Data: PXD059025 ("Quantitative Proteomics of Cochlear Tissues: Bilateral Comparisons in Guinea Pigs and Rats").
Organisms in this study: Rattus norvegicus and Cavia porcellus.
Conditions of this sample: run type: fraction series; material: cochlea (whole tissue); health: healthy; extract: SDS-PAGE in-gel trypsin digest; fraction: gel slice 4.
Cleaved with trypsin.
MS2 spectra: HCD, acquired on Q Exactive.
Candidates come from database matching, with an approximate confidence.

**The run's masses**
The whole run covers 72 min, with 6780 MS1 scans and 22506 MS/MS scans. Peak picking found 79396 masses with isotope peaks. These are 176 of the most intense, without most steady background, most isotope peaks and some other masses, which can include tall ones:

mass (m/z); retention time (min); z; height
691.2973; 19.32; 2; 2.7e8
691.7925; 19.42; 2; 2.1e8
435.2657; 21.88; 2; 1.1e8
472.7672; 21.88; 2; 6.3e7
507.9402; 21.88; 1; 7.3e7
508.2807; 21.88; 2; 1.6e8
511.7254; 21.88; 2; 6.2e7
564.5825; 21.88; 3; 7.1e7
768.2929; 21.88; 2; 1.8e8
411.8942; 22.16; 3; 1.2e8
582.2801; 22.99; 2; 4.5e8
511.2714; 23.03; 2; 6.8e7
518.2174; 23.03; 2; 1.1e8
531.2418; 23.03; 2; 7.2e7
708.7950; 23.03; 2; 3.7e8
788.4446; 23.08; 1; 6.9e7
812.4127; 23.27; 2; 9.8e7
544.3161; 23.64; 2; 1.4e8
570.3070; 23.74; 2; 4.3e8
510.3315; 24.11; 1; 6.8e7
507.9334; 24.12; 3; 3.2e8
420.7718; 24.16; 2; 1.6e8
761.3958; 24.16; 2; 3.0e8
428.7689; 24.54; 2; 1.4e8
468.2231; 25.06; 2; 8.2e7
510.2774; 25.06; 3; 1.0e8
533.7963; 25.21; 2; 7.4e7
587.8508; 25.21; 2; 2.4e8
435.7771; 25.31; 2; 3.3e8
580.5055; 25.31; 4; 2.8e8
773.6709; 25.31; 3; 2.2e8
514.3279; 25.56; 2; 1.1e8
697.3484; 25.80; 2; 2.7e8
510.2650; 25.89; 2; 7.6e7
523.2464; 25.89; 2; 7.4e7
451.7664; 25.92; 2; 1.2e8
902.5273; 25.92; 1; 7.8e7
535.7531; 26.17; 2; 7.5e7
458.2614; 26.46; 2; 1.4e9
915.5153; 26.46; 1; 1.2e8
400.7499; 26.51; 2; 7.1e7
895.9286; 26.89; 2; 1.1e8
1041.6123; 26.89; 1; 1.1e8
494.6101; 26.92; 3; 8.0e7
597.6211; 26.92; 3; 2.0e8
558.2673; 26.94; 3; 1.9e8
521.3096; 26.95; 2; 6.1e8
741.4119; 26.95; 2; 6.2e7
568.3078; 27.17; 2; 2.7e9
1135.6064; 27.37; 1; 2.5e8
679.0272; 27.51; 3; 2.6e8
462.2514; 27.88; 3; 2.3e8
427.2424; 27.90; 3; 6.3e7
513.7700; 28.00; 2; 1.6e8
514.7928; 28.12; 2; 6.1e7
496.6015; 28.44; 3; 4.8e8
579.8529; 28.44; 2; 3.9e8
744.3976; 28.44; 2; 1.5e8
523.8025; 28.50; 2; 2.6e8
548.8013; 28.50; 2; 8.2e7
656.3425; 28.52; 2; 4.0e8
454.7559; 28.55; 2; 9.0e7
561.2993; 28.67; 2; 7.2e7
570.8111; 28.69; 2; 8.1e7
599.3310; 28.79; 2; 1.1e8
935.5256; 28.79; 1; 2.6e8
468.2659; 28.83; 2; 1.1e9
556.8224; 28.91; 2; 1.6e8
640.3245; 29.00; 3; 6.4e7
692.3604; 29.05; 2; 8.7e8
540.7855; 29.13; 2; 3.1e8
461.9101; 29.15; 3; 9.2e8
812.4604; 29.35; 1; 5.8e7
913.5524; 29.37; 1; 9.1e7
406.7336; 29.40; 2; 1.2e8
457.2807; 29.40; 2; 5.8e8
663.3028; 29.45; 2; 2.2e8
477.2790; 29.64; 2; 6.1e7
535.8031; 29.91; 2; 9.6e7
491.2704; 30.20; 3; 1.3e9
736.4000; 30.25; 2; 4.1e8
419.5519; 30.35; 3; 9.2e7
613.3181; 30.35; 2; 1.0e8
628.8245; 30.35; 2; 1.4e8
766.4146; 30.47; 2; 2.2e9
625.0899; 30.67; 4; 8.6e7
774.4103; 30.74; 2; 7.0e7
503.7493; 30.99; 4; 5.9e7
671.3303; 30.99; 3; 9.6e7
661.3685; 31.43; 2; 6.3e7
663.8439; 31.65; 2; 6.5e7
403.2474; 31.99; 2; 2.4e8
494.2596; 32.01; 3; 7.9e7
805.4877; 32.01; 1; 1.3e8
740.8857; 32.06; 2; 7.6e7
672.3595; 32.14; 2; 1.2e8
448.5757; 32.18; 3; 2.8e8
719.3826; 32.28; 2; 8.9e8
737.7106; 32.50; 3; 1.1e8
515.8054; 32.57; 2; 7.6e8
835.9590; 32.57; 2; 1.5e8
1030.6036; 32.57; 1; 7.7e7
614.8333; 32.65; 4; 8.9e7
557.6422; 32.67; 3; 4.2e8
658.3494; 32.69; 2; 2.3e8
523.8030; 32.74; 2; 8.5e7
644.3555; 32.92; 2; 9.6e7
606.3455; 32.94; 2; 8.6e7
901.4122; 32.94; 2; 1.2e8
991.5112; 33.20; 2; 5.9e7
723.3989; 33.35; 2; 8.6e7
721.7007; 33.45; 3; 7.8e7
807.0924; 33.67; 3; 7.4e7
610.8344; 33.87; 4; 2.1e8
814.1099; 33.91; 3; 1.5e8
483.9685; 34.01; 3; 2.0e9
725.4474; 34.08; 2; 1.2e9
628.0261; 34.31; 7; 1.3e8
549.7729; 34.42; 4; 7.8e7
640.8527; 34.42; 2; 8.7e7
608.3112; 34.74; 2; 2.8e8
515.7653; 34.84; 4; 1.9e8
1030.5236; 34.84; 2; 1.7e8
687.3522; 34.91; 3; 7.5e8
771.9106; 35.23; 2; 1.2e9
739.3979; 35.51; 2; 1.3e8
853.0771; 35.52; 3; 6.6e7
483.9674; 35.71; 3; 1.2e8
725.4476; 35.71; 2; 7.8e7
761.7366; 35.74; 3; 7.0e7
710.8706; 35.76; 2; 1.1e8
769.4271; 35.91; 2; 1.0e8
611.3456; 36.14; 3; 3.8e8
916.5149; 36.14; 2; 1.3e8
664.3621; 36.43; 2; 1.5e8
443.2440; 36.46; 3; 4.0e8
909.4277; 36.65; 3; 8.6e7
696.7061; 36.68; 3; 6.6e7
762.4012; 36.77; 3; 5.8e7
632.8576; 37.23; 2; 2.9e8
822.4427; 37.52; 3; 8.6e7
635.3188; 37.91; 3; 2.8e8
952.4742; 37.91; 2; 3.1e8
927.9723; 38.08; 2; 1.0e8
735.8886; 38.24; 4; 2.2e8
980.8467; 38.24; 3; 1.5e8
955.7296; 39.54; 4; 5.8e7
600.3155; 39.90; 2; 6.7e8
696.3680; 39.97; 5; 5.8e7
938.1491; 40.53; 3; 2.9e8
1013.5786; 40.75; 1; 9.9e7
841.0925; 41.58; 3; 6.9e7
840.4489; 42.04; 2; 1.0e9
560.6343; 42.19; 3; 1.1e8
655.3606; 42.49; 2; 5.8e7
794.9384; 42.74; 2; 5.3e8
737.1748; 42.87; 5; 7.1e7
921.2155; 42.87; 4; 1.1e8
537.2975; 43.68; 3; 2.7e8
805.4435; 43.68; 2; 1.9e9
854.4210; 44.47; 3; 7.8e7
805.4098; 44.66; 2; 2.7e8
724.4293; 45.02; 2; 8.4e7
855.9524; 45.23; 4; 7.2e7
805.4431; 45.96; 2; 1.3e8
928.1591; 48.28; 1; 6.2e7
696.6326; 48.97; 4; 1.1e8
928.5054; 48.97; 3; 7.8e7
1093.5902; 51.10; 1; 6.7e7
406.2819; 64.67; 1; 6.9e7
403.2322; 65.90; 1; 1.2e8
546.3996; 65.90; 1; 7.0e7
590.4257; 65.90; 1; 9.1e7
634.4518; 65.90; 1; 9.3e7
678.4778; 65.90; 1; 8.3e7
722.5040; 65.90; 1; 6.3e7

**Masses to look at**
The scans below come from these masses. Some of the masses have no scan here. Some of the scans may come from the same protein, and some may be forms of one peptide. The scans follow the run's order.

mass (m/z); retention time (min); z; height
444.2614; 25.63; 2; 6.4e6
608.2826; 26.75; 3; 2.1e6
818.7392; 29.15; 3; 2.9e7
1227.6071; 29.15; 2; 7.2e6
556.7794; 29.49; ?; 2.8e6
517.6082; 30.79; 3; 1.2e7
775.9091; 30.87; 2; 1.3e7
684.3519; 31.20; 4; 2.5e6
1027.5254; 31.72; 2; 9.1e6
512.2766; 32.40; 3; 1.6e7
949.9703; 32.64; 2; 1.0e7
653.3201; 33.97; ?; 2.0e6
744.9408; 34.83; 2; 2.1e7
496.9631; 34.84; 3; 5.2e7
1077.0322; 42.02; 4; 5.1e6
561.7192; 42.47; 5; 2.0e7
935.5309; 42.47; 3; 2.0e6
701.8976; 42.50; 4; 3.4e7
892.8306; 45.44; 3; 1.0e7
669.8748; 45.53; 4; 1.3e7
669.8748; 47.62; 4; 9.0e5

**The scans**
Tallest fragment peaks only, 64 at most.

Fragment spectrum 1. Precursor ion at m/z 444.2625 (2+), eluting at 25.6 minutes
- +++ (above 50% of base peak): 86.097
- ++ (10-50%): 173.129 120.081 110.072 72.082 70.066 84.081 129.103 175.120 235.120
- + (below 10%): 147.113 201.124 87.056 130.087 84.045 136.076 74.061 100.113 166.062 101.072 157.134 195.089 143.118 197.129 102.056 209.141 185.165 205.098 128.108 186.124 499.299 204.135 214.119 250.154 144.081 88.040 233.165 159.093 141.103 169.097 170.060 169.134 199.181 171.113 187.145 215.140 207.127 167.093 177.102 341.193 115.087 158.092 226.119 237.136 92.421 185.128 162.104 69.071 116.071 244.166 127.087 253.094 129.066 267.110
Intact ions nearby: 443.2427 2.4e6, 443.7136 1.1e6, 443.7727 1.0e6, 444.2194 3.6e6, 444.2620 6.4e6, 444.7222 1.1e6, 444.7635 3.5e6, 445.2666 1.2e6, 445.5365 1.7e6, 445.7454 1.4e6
Matches: {"FGLAPVQR": "toss-up"}
From: Pantetheinase (VNN1, H0VKP5), if the peptide is right
Peak assignments:
ion	m/z
immonium P	70.07
immonium V	72.08
immonium Q-NH3	84.05
immonium L/I	86.10
immonium Q	101.07
immonium F	120.08
internal-AP-CO	141.10
internal-GL-CO	143.12
internal-LA-CO	157.13
y1-NH3	158.09
internal-AP	169.10
internal-PV-CO	169.13
internal-GL	171.11
y1	175.12
a2	177.10
internal-LA	185.13
internal-PV	197.13
b2	205.10
y4++	250.15
y4	499.30

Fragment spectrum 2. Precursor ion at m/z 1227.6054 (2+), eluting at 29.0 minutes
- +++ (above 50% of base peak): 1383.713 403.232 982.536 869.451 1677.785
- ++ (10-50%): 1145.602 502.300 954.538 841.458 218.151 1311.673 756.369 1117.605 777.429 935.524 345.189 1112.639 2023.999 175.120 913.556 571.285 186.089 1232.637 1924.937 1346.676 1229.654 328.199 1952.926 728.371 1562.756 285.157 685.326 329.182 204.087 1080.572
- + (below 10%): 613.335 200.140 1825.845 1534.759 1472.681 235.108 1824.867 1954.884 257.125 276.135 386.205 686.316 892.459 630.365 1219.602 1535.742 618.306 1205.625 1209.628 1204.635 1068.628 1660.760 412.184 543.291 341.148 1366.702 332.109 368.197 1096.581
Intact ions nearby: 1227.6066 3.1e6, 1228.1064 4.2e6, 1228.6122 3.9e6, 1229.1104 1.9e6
Matches: {"TSRPENAIIYSNSEDFQVGQAK": "near certain"}
From: transketolase (TKT, H0UT42)
Peak assignments:
ion	m/z
internal-NA	186.09
y2-H2O	200.14
y2	218.15
internal-GQA	257.13
internal-FQ	276.14
internal-QVG	285.16
y3-H2O	328.20
y3-NH3	329.18
internal-SED	332.11
internal-PEN	341.15
b3	345.19
y4-NH3	386.21
y4	403.23
internal-PENA	412.18
y5	502.30
a5	543.29
b5	571.29
y6-NH3	613.34
y6	630.37
b6	685.33
a7	728.37
b7	756.37
y7	777.43
a8	841.46
b8	869.45
y8	892.46
a9	954.54
b9	982.54
a10	1117.61
b10	1145.60
a11	1204.64
b11	1232.64
b12	1346.68
y13	1472.68
a14	1534.76
b14	1562.76
b15-NH3	1660.76
b15	1677.79
b16	1824.87
b17	1952.93

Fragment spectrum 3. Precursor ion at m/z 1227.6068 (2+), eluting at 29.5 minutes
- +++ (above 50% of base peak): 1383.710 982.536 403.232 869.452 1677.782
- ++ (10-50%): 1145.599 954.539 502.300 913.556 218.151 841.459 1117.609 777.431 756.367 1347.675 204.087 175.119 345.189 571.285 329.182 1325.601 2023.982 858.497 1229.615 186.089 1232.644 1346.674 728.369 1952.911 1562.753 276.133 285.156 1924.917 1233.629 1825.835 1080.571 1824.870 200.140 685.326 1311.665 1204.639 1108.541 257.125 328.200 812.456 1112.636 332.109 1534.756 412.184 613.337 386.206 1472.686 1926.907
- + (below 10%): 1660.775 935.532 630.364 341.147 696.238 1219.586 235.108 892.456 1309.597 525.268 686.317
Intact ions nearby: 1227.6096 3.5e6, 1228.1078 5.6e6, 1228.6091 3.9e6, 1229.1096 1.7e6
Same precursor as scan 2. Recurring here: that scan's b17, y2, y4, y5, y6, y7, y8 and y13.
Matches: {"TSRPENAIIYSNSEDFQVGQAK": "near certain"}
From: transketolase (TKT, H0UT42)
Peak assignments:
ion	m/z
internal-NA	186.09
y2-H2O	200.14
y2	218.15
internal-GQA	257.13
internal-FQ	276.13
internal-QVG	285.16
y3-H2O	328.20
y3-NH3	329.18
internal-SED	332.11
internal-PEN	341.15
b3	345.19
y4-NH3	386.21
y4	403.23
internal-PENA	412.18
y5	502.30
internal-PENAI	525.27
b5	571.29
y6-NH3	613.34
y6	630.36
b6	685.33
a7	728.37
b7	756.37
y7	777.43
a8	841.46
b8	869.45
y8	892.46
a9	954.54
b9	982.54
y10	1108.54
a10	1117.61
b10	1145.60
a11	1204.64
b11	1232.64
y12	1309.60
b12	1346.67
b12 iso1	1347.68
y13	1472.69
a14	1534.76
b14	1562.75
b15	1677.78
a17	1924.92
b17	1952.91

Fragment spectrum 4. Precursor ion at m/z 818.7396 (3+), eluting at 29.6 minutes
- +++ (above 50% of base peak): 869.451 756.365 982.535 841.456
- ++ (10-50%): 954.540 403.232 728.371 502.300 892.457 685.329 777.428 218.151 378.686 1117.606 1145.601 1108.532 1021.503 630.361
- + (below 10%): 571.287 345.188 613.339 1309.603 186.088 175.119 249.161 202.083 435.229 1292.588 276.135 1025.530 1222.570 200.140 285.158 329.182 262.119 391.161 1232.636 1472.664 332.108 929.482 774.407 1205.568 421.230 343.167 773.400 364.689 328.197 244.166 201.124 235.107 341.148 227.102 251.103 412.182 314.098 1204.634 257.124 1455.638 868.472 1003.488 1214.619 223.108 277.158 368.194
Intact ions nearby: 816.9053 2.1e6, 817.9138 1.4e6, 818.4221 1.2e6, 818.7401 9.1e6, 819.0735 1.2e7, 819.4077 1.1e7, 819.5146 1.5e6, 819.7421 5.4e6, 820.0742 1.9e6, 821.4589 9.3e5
Same neutral mass as scan 2, in a different charge state. Shared peaks include scan 2's b11, y2, y4, y5, y6, y7, y8 and y13.
Matches: {"TSRPENAIIYSNSEDFQVGQAK": "near certain"}
From: transketolase (TKT, H0UT42)
Peak assignments:
ion	m/z
internal-NA	186.09
y2-H2O	200.14
y2-NH3	201.12
internal-SN	202.08
y2	218.15
internal-YS-CO	223.11
internal-PE	227.10
internal-IY-CO	249.16
internal-YS	251.10
internal-GQA	257.12
internal-FQ	276.14
internal-IY	277.16
internal-QVG	285.16
internal-SED-H2O	314.10
y3-H2O	328.20
y3-NH3	329.18
internal-SED	332.11
internal-PEN	341.15
b6++	343.17
b3	345.19
b7++	378.69
internal-DFQ	391.16
y4	403.23
internal-PENA	412.18
b8++	435.23
y5	502.30
b5	571.29
y6-NH3	613.34
y6	630.36
b6	685.33
a7	728.37
b7	756.37
y7	777.43
a8	841.46
b8	869.45
y8	892.46
a9	954.54
b9	982.54
y9-H2O	1003.49
y9	1021.50
y10	1108.53
a10	1117.61
b10	1145.60
a11	1204.63
b11-H2O	1214.62
y11	1222.57
b11	1232.64
y12-NH3	1292.59
y12	1309.60
y13-NH3	1455.64
y13	1472.66

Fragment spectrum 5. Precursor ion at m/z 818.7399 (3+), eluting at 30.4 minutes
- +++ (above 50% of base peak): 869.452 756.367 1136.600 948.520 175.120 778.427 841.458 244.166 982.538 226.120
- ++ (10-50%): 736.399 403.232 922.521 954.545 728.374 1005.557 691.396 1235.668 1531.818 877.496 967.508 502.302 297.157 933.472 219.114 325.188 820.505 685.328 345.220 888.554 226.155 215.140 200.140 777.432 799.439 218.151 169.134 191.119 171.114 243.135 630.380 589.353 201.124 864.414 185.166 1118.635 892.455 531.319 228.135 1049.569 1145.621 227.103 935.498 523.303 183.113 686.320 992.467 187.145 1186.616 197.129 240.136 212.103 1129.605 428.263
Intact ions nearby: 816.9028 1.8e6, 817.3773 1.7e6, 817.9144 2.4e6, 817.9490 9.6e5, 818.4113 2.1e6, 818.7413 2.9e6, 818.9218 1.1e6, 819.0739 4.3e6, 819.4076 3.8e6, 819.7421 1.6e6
The same precursor as scan 4. Recurring here: that scan's b7, b8, b9, y2, y4, y5, y7 and y8.
Matches: {"TSRPENAIIYSNSEDFQVGQAK": "very likely"}
From: transketolase (TKT, H0UT42)
Peak assignments:
ion	m/z
y2-H2O	200.14
y2-NH3	201.12
y2	218.15
y4	403.23
y5	502.30
b6	685.33
a7	728.37
b7	756.37
y7	777.43
a8	841.46
b8	869.45
y8	892.46
a9	954.55
b9	982.54

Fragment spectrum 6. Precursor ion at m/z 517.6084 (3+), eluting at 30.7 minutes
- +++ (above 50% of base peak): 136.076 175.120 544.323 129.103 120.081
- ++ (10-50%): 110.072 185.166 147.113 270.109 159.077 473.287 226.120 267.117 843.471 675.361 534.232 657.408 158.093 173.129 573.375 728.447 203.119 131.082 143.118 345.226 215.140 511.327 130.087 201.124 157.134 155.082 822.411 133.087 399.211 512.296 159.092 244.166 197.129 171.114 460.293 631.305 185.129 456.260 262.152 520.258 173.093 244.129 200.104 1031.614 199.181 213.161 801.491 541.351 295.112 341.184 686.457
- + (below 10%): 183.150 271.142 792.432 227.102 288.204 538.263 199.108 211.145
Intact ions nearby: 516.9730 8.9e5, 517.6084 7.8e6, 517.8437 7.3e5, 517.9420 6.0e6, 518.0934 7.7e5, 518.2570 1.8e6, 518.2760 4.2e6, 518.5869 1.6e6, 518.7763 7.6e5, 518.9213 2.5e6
Matches: {"M[Oxidation]FGIDKDAIAQAVR": "near certain"}
From: transketolase (TKT, H0UT42)
Peak assignments:
ion	m/z
immonium F	120.08
y1-NH3	158.09
y1	175.12
a2	267.12
internal-AQA	271.14
b2	295.11
y3	345.23
y4-NH3	456.26
y4	473.29
y5	544.32
y6	657.41
y7	728.45
y8	843.47

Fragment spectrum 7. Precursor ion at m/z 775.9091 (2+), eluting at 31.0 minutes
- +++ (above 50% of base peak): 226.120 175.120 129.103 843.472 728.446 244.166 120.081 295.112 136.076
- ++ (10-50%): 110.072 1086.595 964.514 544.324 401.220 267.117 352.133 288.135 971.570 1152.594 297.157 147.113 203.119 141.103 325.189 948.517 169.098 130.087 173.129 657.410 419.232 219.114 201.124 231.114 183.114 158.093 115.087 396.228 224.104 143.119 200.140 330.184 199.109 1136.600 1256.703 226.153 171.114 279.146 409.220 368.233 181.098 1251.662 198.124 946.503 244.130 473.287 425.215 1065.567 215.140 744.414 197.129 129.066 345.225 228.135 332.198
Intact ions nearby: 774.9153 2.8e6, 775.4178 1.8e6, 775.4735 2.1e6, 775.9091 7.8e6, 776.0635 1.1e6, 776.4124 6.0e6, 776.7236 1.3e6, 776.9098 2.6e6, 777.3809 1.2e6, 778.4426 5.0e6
Same neutral mass as scan 6, at another charge and at about the same time. The peaks in common include scan 6's b2, y1, y3, y4, y5, y6, y7 and y8.
Matches: {"M[Oxidation]FGIDKDAIAQAVR": "near certain"}
From: transketolase (TKT, H0UT42)
Peak assignments:
ion	m/z
immonium F	120.08
y1-NH3	158.09
y1	175.12
b2-CH4SO	231.11
a2	267.12
b3-CH4SO	288.14
b2	295.11
y3	345.23
b3	352.13
b4-CH4SO	401.22
y4	473.29
y5	544.32
y6	657.41
y7	728.45
y8	843.47
y9	971.57
y10	1086.60
y12	1256.70

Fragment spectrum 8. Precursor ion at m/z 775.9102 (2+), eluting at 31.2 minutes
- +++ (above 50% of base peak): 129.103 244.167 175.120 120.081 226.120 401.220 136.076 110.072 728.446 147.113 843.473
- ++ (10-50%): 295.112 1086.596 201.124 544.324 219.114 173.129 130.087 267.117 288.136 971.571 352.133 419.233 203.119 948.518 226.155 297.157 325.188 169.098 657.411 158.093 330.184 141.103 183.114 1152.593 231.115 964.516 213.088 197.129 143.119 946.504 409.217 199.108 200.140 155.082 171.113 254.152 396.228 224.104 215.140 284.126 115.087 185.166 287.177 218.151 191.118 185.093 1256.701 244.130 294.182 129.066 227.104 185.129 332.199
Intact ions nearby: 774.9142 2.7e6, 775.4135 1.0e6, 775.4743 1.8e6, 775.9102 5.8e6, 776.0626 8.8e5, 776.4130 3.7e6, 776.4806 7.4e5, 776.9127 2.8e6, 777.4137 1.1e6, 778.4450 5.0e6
The same precursor as scan 7 and at about the same time. Recurring here: scan 7's y1, y5, y6, y7, y8, y9, y10 and y12.
Matches: {"M[Oxidation]FGIDKDAIAQAVR": "near certain"}
From: transketolase (TKT, H0UT42)
Peak assignments:
ion	m/z
immonium F	120.08
y1-NH3	158.09
y1	175.12
b2-CH4SO	231.12
a2	267.12
b3-CH4SO	288.14
b2	295.11
b3	352.13
b4-CH4SO	401.22
y5	544.32
y6	657.41
y7	728.45
y8	843.47
y9	971.57
y10	1086.60
y12	1256.70

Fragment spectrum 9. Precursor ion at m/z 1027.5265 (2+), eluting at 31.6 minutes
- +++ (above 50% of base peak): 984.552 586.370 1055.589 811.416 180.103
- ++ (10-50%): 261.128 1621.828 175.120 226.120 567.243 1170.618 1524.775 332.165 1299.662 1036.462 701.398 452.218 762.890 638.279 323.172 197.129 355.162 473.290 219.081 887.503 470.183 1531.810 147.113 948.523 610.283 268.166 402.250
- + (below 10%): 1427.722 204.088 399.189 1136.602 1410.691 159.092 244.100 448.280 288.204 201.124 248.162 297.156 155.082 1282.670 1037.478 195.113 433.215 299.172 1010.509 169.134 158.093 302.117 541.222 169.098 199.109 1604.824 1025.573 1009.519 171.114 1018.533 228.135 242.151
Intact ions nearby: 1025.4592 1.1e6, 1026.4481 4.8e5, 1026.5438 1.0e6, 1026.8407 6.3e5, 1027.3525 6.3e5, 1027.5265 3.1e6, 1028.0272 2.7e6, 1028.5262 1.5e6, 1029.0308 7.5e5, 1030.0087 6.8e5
Matches: {"IM[Oxidation]ATPPQEDAPSVDIANIR": "near certain"}
From: transketolase (TKT, H0UT42)
Peak assignments:
ion	m/z
y1-NH3	158.09
internal-AP	169.10
internal-TP-CO	171.11
y1	175.12
internal-PP	195.11
b2-CH4SO	197.13
internal-TP	199.11
internal-M[Oxidation]A	219.08
internal-PQ	226.12
internal-NI	228.14
b2	261.13
b3-CH4SO	268.17
y2	288.20
internal-IAN	299.17
internal-PPQ	323.17
b3	332.17
internal-PQE	355.16
internal-PSVD	399.19
y3	402.25
b4	433.22
internal-PPQE	452.22
y4	473.29
internal-PPQED	567.24
y5	586.37
internal-PPQEDA	638.28
y6	701.40
y14++	762.89
y15++	811.42
y8	887.50
y9	984.55
y10	1055.59
y11	1170.62
y12	1299.66
y13-NH3	1410.69
y13	1427.72
y14	1524.78
y15	1621.83

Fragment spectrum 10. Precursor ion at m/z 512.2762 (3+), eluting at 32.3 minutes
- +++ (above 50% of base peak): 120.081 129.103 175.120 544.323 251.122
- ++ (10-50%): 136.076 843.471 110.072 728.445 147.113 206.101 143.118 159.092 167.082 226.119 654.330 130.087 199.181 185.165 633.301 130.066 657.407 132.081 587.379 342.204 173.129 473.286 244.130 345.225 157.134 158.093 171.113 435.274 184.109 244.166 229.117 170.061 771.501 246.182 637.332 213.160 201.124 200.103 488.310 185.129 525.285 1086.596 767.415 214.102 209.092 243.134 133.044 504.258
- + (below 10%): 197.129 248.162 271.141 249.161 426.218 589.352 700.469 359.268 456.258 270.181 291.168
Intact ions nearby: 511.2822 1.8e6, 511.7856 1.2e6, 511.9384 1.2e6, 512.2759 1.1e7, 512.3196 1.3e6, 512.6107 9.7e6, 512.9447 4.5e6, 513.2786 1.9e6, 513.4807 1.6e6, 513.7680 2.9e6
Compared with scan 6, the neutral mass is about 16.00 Da lighter. Shared peaks include scan 6's y1, y3, y4, y5, y6, y7 and y8.
Matches: {"MFGIDKDAIAQAVR": "near certain"}
From: transketolase (TKT, H0UT42)
Peak assignments:
ion	m/z
immonium F	120.08
y1-NH3	158.09
y1	175.12
a2	251.12
internal-AQA	271.14
y3	345.23
y4-NH3	456.26
y4	473.29
y5	544.32
y6	657.41
y7	728.45
y8	843.47
y10	1086.60

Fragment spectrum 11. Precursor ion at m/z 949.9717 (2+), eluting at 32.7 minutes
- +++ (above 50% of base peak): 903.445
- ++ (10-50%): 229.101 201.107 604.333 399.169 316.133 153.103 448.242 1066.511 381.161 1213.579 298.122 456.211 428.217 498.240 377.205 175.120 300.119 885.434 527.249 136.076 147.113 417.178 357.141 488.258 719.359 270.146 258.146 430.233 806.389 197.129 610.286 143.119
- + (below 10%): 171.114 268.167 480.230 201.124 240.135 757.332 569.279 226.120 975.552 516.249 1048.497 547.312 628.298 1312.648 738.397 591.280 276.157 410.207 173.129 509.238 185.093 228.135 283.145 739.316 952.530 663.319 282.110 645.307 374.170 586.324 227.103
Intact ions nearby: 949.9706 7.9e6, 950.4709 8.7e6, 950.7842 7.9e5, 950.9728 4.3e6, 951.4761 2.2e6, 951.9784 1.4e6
Matches: {"AVPMSTVFYPSDGVATEK": "near certain"}
From: transketolase (TKT, H0UT42)
Peak assignments:
ion	m/z
immonium Y	136.08
a2	143.12
y1	147.11
b2-H2O	153.10
b2	171.11
internal-TV-CO	173.13
internal-PS	185.09
internal-VP	197.13
internal-PM-CO	201.11
internal-TV	201.12
internal-GVA	228.14
internal-PM	229.10
y2-H2O	258.15
b3	268.17
y2	276.16
internal-PSD-H2O	282.11
internal-PMS-H2O	298.12
internal-PSD	300.12
internal-PMS	316.13
internal-PSDG	357.14
y3	377.21
internal-VFY	410.21
y4-H2O	430.23
y4	448.24
internal-PSDGV	456.21
internal-PMSTV	516.25
internal-PSDGVA	527.25
y5	547.31
b6-H2O	569.28
y6-H2O	586.32
y6	604.33
internal-PMSTVF	663.32
y7	719.36
y8	806.39
y9-H2O	885.43
y9	903.45
y10-H2O	1048.50
y10	1066.51
y11	1213.58
y12	1312.65

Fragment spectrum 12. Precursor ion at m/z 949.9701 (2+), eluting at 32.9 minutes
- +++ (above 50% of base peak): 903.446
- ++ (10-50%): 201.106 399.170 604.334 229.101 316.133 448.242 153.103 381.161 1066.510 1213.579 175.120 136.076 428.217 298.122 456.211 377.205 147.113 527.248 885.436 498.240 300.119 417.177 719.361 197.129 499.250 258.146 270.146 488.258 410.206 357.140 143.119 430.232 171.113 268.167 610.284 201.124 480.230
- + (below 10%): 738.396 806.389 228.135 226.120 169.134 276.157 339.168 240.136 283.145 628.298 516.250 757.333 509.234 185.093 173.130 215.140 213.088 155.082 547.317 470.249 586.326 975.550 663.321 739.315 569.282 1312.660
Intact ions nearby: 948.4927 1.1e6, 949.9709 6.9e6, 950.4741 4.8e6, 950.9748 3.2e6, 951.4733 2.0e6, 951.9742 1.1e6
Same precursor as scan 11 and at about the same time. Shared peaks include scan 11's y5, y6, y7, y8, y9, y10, y11 and y12.
Matches: {"AVPMSTVFYPSDGVATEK": "near certain"}
From: transketolase (TKT, H0UT42)
Peak assignments:
ion	m/z
immonium Y	136.08
a2	143.12
y1	147.11
b2-H2O	153.10
internal-VP-CO	169.13
b2	171.11
internal-TV-CO	173.13
internal-PS	185.09
internal-VP	197.13
internal-PM-CO	201.11
internal-TV	201.12
internal-GVA	228.14
internal-PM	229.10
y2-H2O	258.15
b3	268.17
y2	276.16
internal-PMS-H2O	298.12
internal-PSD	300.12
internal-PMS	316.13
internal-PSDG	357.14
y3	377.21
internal-VFY	410.21
y4-H2O	430.23
y4	448.24
internal-PSDGV	456.21
internal-PMSTV	516.25
internal-PSDGVA	527.25
y5	547.32
b6-H2O	569.28
y6-H2O	586.33
y6	604.33
internal-PMSTVF	663.32
y7	719.36
y8	806.39
y9-H2O	885.44
y9	903.45
y10	1066.51
y11	1213.58
y12	1312.66

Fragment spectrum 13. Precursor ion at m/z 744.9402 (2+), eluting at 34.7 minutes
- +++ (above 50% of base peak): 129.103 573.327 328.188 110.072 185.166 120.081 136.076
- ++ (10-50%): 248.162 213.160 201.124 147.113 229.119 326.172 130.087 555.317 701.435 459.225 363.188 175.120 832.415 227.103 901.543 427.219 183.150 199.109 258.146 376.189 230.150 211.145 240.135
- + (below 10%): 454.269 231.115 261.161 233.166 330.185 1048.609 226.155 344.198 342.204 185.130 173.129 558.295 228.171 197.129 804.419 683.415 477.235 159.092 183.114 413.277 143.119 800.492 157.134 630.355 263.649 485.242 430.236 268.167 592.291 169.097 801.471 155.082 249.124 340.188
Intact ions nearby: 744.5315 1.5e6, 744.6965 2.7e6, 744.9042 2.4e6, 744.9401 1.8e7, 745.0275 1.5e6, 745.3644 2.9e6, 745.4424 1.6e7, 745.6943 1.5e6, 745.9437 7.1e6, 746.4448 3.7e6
Matches: {"VLDLFTVKPLDTK": "near certain"}
From: transketolase (TKT, H0UT42)
Peak assignments:
ion	m/z
immonium F	120.08
y1-H2O	129.10
y1-NH3	130.09
y1	147.11
internal-TV-CO	173.13
internal-TV-H2O	183.11
internal-PL-CO	183.15
a2	185.17
internal-TV	201.12
internal-PL	211.15
b2	213.16
internal-KP	226.16
internal-VK	228.17
internal-LD	229.12
y2-H2O	230.15
internal-FT-H2O	231.12
internal-LF-CO	233.17
y2	248.16
internal-FT	249.12
internal-LF	261.16
internal-PLD	326.17
b3	328.19
internal-LDL	342.20
y3	363.19
internal-DLF	376.19
internal-PLDT	427.22
internal-KPLD	454.27
internal-DLFT	477.24
y5-H2O	555.32
y5	573.33
y11-NH3++	630.36
y6-H2O	683.42
y7	800.49
y8	901.54
y9	1048.61

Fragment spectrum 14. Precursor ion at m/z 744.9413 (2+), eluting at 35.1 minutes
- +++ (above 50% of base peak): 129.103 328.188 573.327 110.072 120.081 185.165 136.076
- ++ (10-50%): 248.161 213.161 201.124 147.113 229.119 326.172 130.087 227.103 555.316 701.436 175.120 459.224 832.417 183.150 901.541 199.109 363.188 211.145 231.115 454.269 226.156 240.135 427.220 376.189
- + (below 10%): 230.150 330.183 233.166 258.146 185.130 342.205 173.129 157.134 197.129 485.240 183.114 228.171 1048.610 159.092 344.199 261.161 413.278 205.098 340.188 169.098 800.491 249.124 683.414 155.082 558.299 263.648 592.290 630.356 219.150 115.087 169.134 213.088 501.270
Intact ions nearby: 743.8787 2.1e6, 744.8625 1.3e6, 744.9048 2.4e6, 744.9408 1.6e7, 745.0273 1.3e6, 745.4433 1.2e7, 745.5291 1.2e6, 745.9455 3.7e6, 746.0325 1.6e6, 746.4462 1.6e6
The same precursor as scan 13 and at about the same time. The peaks in common include scan 13's b3, y1, y2, y3, y5, y7, y8 and y9.
Matches: {"VLDLFTVKPLDTK": "near certain"}
From: transketolase (TKT, H0UT42)
Peak assignments:
ion	m/z
immonium F	120.08
y1-H2O	129.10
y1-NH3	130.09
y1	147.11
internal-TV-CO	173.13
internal-TV-H2O	183.11
internal-PL-CO	183.15
a2	185.17
internal-TV	201.12
internal-PL	211.15
b2	213.16
internal-KP	226.16
internal-VK	228.17
internal-LD	229.12
y2-H2O	230.15
internal-FT-H2O	231.12
internal-LF-CO	233.17
y2	248.16
internal-FT	249.12
internal-LF	261.16
internal-PLD	326.17
b3	328.19
internal-LDL	342.21
y3	363.19
internal-DLF	376.19
internal-PLDT	427.22
internal-KPLD	454.27
y5-H2O	555.32
y5	573.33
y11-NH3++	630.36
y6-H2O	683.41
y7	800.49
y8	901.54
y9	1048.61

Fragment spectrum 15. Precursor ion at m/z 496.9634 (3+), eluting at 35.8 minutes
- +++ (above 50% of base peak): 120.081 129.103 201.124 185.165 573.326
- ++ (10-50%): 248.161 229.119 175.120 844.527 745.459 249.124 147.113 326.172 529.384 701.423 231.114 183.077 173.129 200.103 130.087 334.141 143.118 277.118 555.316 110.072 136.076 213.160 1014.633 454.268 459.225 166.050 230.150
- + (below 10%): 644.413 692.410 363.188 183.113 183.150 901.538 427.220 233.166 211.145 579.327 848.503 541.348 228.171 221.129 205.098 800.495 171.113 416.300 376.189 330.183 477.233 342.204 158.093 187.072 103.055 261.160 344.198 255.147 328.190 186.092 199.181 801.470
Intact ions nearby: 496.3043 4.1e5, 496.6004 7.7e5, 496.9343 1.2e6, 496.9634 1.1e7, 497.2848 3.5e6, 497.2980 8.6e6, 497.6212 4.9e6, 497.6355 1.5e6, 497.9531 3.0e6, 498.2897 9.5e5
Same neutral mass as scan 14, at another charge. Recurring here: that scan's b2, b3, y1, y2, y3, y5, y7 and y8.
Matches: {"VLDLFTVKPLDTK": "near certain"}
From: transketolase (TKT, H0UT42)
Peak assignments:
ion	m/z
immonium F	120.08
y1-H2O	129.10
y1-NH3	130.09
y1	147.11
a2	185.17
b2	213.16
y2-H2O	230.15
y2	248.16
internal-PLD	326.17
b3	328.19
internal-LDL	342.20
y3	363.19
internal-DLF	376.19
internal-PLDT	427.22
internal-KPLD	454.27
internal-DLFT	477.23
y5-H2O	555.32
y5	573.33
y6	701.42
y7	800.50
y8	901.54

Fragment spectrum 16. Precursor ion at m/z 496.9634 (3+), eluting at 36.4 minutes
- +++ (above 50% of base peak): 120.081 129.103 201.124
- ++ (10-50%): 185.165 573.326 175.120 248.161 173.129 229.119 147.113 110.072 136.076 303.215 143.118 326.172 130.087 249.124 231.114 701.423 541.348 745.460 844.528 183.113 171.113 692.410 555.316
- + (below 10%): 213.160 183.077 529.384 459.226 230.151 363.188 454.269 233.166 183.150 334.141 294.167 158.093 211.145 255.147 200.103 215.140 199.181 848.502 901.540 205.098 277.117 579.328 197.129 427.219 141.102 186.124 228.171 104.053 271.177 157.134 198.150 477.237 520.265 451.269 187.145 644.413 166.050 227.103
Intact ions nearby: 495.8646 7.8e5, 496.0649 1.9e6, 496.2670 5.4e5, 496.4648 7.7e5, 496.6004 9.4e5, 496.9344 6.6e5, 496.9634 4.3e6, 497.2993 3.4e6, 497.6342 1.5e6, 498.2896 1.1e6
The same precursor as scan 15. The peaks in common include that scan's b2, y1, y2, y3, y5, y6 and y8.
Matches: {"VLDLFTVKPLDTK": "near certain"}
From: transketolase (TKT, H0UT42)
Peak assignments:
ion	m/z
immonium F	120.08
y1-H2O	129.10
y1-NH3	130.09
y1	147.11
a2	185.17
b2	213.16
y2-H2O	230.15
y2	248.16
internal-PLD	326.17
y3	363.19
internal-PLDT	427.22
y8++	451.27
internal-KPLD	454.27
internal-DLFT	477.24
y5-H2O	555.32
y5	573.33
y6	701.42
y8	901.54

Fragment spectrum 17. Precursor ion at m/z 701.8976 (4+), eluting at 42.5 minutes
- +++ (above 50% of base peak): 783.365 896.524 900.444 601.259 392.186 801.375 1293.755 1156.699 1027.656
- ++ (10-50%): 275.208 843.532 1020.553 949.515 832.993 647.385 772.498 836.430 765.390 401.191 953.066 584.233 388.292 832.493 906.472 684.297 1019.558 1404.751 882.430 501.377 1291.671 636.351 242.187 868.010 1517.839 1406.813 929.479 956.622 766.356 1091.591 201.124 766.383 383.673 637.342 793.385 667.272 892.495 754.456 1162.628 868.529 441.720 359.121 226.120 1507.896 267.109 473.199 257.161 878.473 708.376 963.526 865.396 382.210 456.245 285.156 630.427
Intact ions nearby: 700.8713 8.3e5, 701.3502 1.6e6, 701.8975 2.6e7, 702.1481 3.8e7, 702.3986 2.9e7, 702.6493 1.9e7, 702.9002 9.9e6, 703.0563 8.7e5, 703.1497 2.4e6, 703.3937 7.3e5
Matches: {"NKDDQVTVIGAGVTLHEALAAAELLKK": "near certain"}
From: transketolase (TKT, H0UT42)
Peak assignments:
ion	m/z
internal-VT	201.12
b2-NH3	226.12
internal-LK	242.19
internal-HE	267.11
y2	275.21
internal-GAGV	285.16
internal-DDQ	359.12
y3	388.29
b7-H2O++	392.19
b7++	401.19
b8-H2O++	441.72
b4	473.20
y4	501.38
b5-NH3	584.23
b5	601.26
y5	630.43
y12++	647.39
y14++	754.46
y7	772.50
b7-H2O	783.37
b7	801.38
y16++	832.49
y16++ iso1	832.99
y8	843.53
y17++	868.01
b8-H2O	882.43
y18++	896.52
b8	900.44
y19++	953.07
y9	956.62
y10	1027.66
y11	1156.70
y12	1293.76
y14	1507.90

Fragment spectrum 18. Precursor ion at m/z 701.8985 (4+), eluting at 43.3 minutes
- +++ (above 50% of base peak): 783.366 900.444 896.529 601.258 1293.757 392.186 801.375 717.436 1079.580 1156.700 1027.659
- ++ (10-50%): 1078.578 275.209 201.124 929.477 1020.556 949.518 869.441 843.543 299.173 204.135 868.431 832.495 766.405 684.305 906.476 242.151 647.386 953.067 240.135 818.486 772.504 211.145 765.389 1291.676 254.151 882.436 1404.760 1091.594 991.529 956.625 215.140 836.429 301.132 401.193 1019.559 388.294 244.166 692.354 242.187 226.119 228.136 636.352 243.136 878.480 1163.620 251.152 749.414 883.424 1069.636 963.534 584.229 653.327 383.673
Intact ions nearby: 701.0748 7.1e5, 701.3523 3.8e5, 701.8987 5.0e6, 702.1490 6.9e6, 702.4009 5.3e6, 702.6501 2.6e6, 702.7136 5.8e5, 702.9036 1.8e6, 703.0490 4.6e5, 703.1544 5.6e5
The same precursor as scan 17. Recurring here: scan 17's y9, y10, y11, y12, y12++, y16++, y18++ and y19++.
Matches: {"NKDDQVTVIGAGVTLHEALAAAELLKK": "near certain"}
From: transketolase (TKT, H0UT42)
Peak assignments:
ion	m/z
internal-VT	201.12
internal-TL	215.14
b2-NH3	226.12
internal-QV	228.14
internal-IGA	242.15
internal-LK	242.19
internal-EL	243.14
internal-LH	251.15
y2	275.21
internal-IGAG	299.17
b5++	301.13
y3	388.29
b7-H2O++	392.19
b7++	401.19
b5-NH3	584.23
b5	601.26
y12++	647.39
y7	772.50
b7-H2O	783.37
b7	801.38
y16++	832.50
y8	843.54
b8-H2O	882.44
b8-NH3	883.42
y18++	896.53
b8	900.44
y19++	953.07
y9	956.63
y10	1027.66
b22-NH3++	1079.58
y11	1156.70
y12	1293.76

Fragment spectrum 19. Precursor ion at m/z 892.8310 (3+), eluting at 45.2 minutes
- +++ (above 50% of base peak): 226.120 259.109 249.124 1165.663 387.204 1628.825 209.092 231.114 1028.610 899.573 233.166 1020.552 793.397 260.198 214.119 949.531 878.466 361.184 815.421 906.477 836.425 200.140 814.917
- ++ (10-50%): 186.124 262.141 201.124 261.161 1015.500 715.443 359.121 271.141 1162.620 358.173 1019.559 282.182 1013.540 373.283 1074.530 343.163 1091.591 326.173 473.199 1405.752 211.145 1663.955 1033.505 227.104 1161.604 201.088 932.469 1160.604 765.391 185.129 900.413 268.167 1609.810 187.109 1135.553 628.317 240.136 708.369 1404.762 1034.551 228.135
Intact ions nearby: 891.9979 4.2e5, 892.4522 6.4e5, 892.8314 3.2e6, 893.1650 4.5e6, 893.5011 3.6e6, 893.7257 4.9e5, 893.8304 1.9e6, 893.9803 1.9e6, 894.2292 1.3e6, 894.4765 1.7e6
Against scan 17, this peptide measures about 128.09 Da lighter. The peaks in common include that scan's b4. Moved by the same mass: that scan's y3 to 260.20 (y2 here), y4 to 373.28 (y3 here), y8 to 715.44 (y7 here), y10 to 899.57 (y9 here), y11 to 1028.61 (y10 here).
Matches: {"NKDDQVTVIGAGVTLHEALAAAELLK": "very likely"}
From: transketolase (TKT, H0UT42)
Peak assignments:
ion	m/z
b2-NH3	226.12
y2	260.20
b3	358.17
y3	373.28
b4	473.20
y7	715.44
y9	899.57
b9	1013.54
y10	1028.61
y11	1165.66
y17	1663.96

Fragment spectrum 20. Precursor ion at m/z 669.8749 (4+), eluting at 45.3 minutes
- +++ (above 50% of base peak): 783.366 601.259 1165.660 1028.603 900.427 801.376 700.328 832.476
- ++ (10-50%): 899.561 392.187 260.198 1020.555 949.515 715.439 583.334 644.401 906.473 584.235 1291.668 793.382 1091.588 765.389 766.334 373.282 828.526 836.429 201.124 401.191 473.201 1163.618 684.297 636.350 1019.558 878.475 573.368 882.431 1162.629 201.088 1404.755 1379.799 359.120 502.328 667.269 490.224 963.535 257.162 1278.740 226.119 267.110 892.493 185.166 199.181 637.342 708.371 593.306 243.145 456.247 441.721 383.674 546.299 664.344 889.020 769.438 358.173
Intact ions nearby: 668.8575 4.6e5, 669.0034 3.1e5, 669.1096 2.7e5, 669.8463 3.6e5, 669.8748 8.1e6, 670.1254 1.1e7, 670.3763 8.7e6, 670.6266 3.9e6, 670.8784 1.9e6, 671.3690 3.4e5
Same neutral mass as scan 19, at another charge and at about the same time. The peaks in common include scan 19's b3, b4, y2, y3, y7, y9, y10 and y11.
Matches: {"NKDDQVTVIGAGVTLHEALAAAELLK": "near certain"}
From: transketolase (TKT, H0UT42)
Peak assignments:
ion	m/z
internal-EA	201.09
internal-VT	201.12
b2-NH3	226.12
b2	243.15
y2	260.20
internal-HE	267.11
b3	358.17
internal-DDQ	359.12
y3	373.28
b7-H2O++	392.19
b7++	401.19
b8-H2O++	441.72
b4	473.20
y4	502.33
y5	573.37
y11++	583.33
b5-NH3	584.24
b17+++	593.31
b5	601.26
y6	644.40
b6	700.33
y7	715.44
b7-H2O	783.37
b7	801.38
y8	828.53
y17++	832.48
b8-H2O	882.43
y18++	889.02
y9	899.56
y10	1028.60
y11	1165.66
y12	1278.74
y13	1379.80

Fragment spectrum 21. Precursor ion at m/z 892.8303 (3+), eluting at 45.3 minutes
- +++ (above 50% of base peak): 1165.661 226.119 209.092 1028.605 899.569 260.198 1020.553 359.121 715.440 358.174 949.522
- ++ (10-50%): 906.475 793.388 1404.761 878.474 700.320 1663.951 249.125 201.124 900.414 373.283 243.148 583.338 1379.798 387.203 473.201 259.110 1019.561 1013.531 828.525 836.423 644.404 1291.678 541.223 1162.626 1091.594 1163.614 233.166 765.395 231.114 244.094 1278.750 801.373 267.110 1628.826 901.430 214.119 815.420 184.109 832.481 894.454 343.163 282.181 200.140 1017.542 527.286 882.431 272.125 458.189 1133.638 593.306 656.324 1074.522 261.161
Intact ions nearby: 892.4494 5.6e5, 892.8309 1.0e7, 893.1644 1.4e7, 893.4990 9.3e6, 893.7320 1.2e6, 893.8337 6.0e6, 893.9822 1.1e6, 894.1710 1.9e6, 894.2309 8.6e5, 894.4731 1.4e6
The same neutral mass as scan 20, in a different charge state and at about the same time. Recurring here: that scan's y8, y9, y10, y11, y11++, y12, y13 and y17++.
Matches: {"NKDDQVTVIGAGVTLHEALAAAELLK": "near certain"}
From: transketolase (TKT, H0UT42)
Peak assignments:
ion	m/z
internal-VT	201.12
internal-AAA	214.12
b2-NH3	226.12
b2	243.15
internal-DQ	244.09
y2	260.20
internal-HE	267.11
internal-AAE	272.13
internal-DQV	343.16
b3	358.17
internal-DDQ	359.12
y3	373.28
internal-DDQV	458.19
b4	473.20
y11++	583.34
y6	644.40
y7	715.44
b7	801.37
y8	828.53
y17++	832.48
b8-H2O	882.43
y9	899.57
b9	1013.53
y10	1028.61
y11	1165.66
y12	1278.75
y13	1379.80
y17	1663.95

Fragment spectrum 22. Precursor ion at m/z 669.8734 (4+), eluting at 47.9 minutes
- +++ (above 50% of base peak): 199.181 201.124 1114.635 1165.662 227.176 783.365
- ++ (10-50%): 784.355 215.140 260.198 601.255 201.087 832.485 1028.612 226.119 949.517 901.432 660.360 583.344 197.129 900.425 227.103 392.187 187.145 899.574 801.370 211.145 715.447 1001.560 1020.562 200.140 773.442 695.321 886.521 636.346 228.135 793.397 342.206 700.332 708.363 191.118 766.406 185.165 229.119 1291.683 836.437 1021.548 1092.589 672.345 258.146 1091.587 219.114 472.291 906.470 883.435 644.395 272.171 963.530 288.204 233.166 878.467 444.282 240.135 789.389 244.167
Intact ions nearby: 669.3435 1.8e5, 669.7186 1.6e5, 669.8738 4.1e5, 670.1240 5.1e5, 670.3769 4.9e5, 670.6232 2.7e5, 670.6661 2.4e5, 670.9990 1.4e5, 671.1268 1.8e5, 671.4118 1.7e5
The same neutral mass as scan 21, at another charge, but 3 min later. The peaks in common include scan 21's y2, y6, y7, y9, y10, y11, y11++ and y17++.
Matches: {"NKDDQVTVIGAGVTLHEALAAAELLK": "very likely"}
From: transketolase (TKT, H0UT42)
Peak assignments:
ion	m/z
y3++	187.15
b2-NH3	226.12
internal-AGV	228.14
internal-GVT-H2O	240.14
internal-GVT	258.15
y2	260.20
b7-H2O++	392.19
y11++	583.34
b5	601.26
y6	644.40
b6	700.33
y7	715.45
b7-H2O	783.37
b7-NH3	784.36
b7	801.37
y17++	832.49
y9	899.57
b8	900.43
y10	1028.61
y11	1165.66

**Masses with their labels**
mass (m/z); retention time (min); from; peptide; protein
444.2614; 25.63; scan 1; FGLAPVQR (only a guess); VNN1, if the peptide is right
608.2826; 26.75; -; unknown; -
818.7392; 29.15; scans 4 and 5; TSRPENAIIYSNSEDFQVGQAK; TKT
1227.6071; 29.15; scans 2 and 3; TSRPENAIIYSNSEDFQVGQAK; TKT
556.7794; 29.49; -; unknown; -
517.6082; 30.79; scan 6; M[Oxidation]FGIDKDAIAQAVR; TKT
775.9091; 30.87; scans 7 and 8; M[Oxidation]FGIDKDAIAQAVR; TKT
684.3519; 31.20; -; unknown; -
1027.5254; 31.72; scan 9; IM[Oxidation]ATPPQEDAPSVDIANIR; TKT
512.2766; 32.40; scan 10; MFGIDKDAIAQAVR; TKT
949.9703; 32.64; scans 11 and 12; AVPMSTVFYPSDGVATEK; TKT
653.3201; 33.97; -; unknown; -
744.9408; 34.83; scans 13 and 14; VLDLFTVKPLDTK; TKT
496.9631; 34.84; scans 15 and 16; VLDLFTVKPLDTK; TKT
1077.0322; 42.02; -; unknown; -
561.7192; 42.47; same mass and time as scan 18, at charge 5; NKDDQVTVIGAGVTLHEALAAAELLKK; TKT
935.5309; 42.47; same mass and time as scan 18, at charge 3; NKDDQVTVIGAGVTLHEALAAAELLKK; TKT
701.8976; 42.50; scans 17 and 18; NKDDQVTVIGAGVTLHEALAAAELLKK; TKT
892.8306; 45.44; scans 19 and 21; NKDDQVTVIGAGVTLHEALAAAELLK; TKT
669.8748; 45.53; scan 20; NKDDQVTVIGAGVTLHEALAAAELLK; TKT
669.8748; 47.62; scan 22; NKDDQVTVIGAGVTLHEALAAAELLK; TKT

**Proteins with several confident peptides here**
- Scans 2, 3, 4, 5, 6, 7, 8, 9, 10, 11, 12, 13, 14, 15, 16, 17, 18, 19, 20, 21 and 22: 7 peptides of transketolase (TKT, H0UT42). These scans cover residues 253-271, 408-425, 441-462, 467-493, 500-512 and 573-586 of its 592 residues.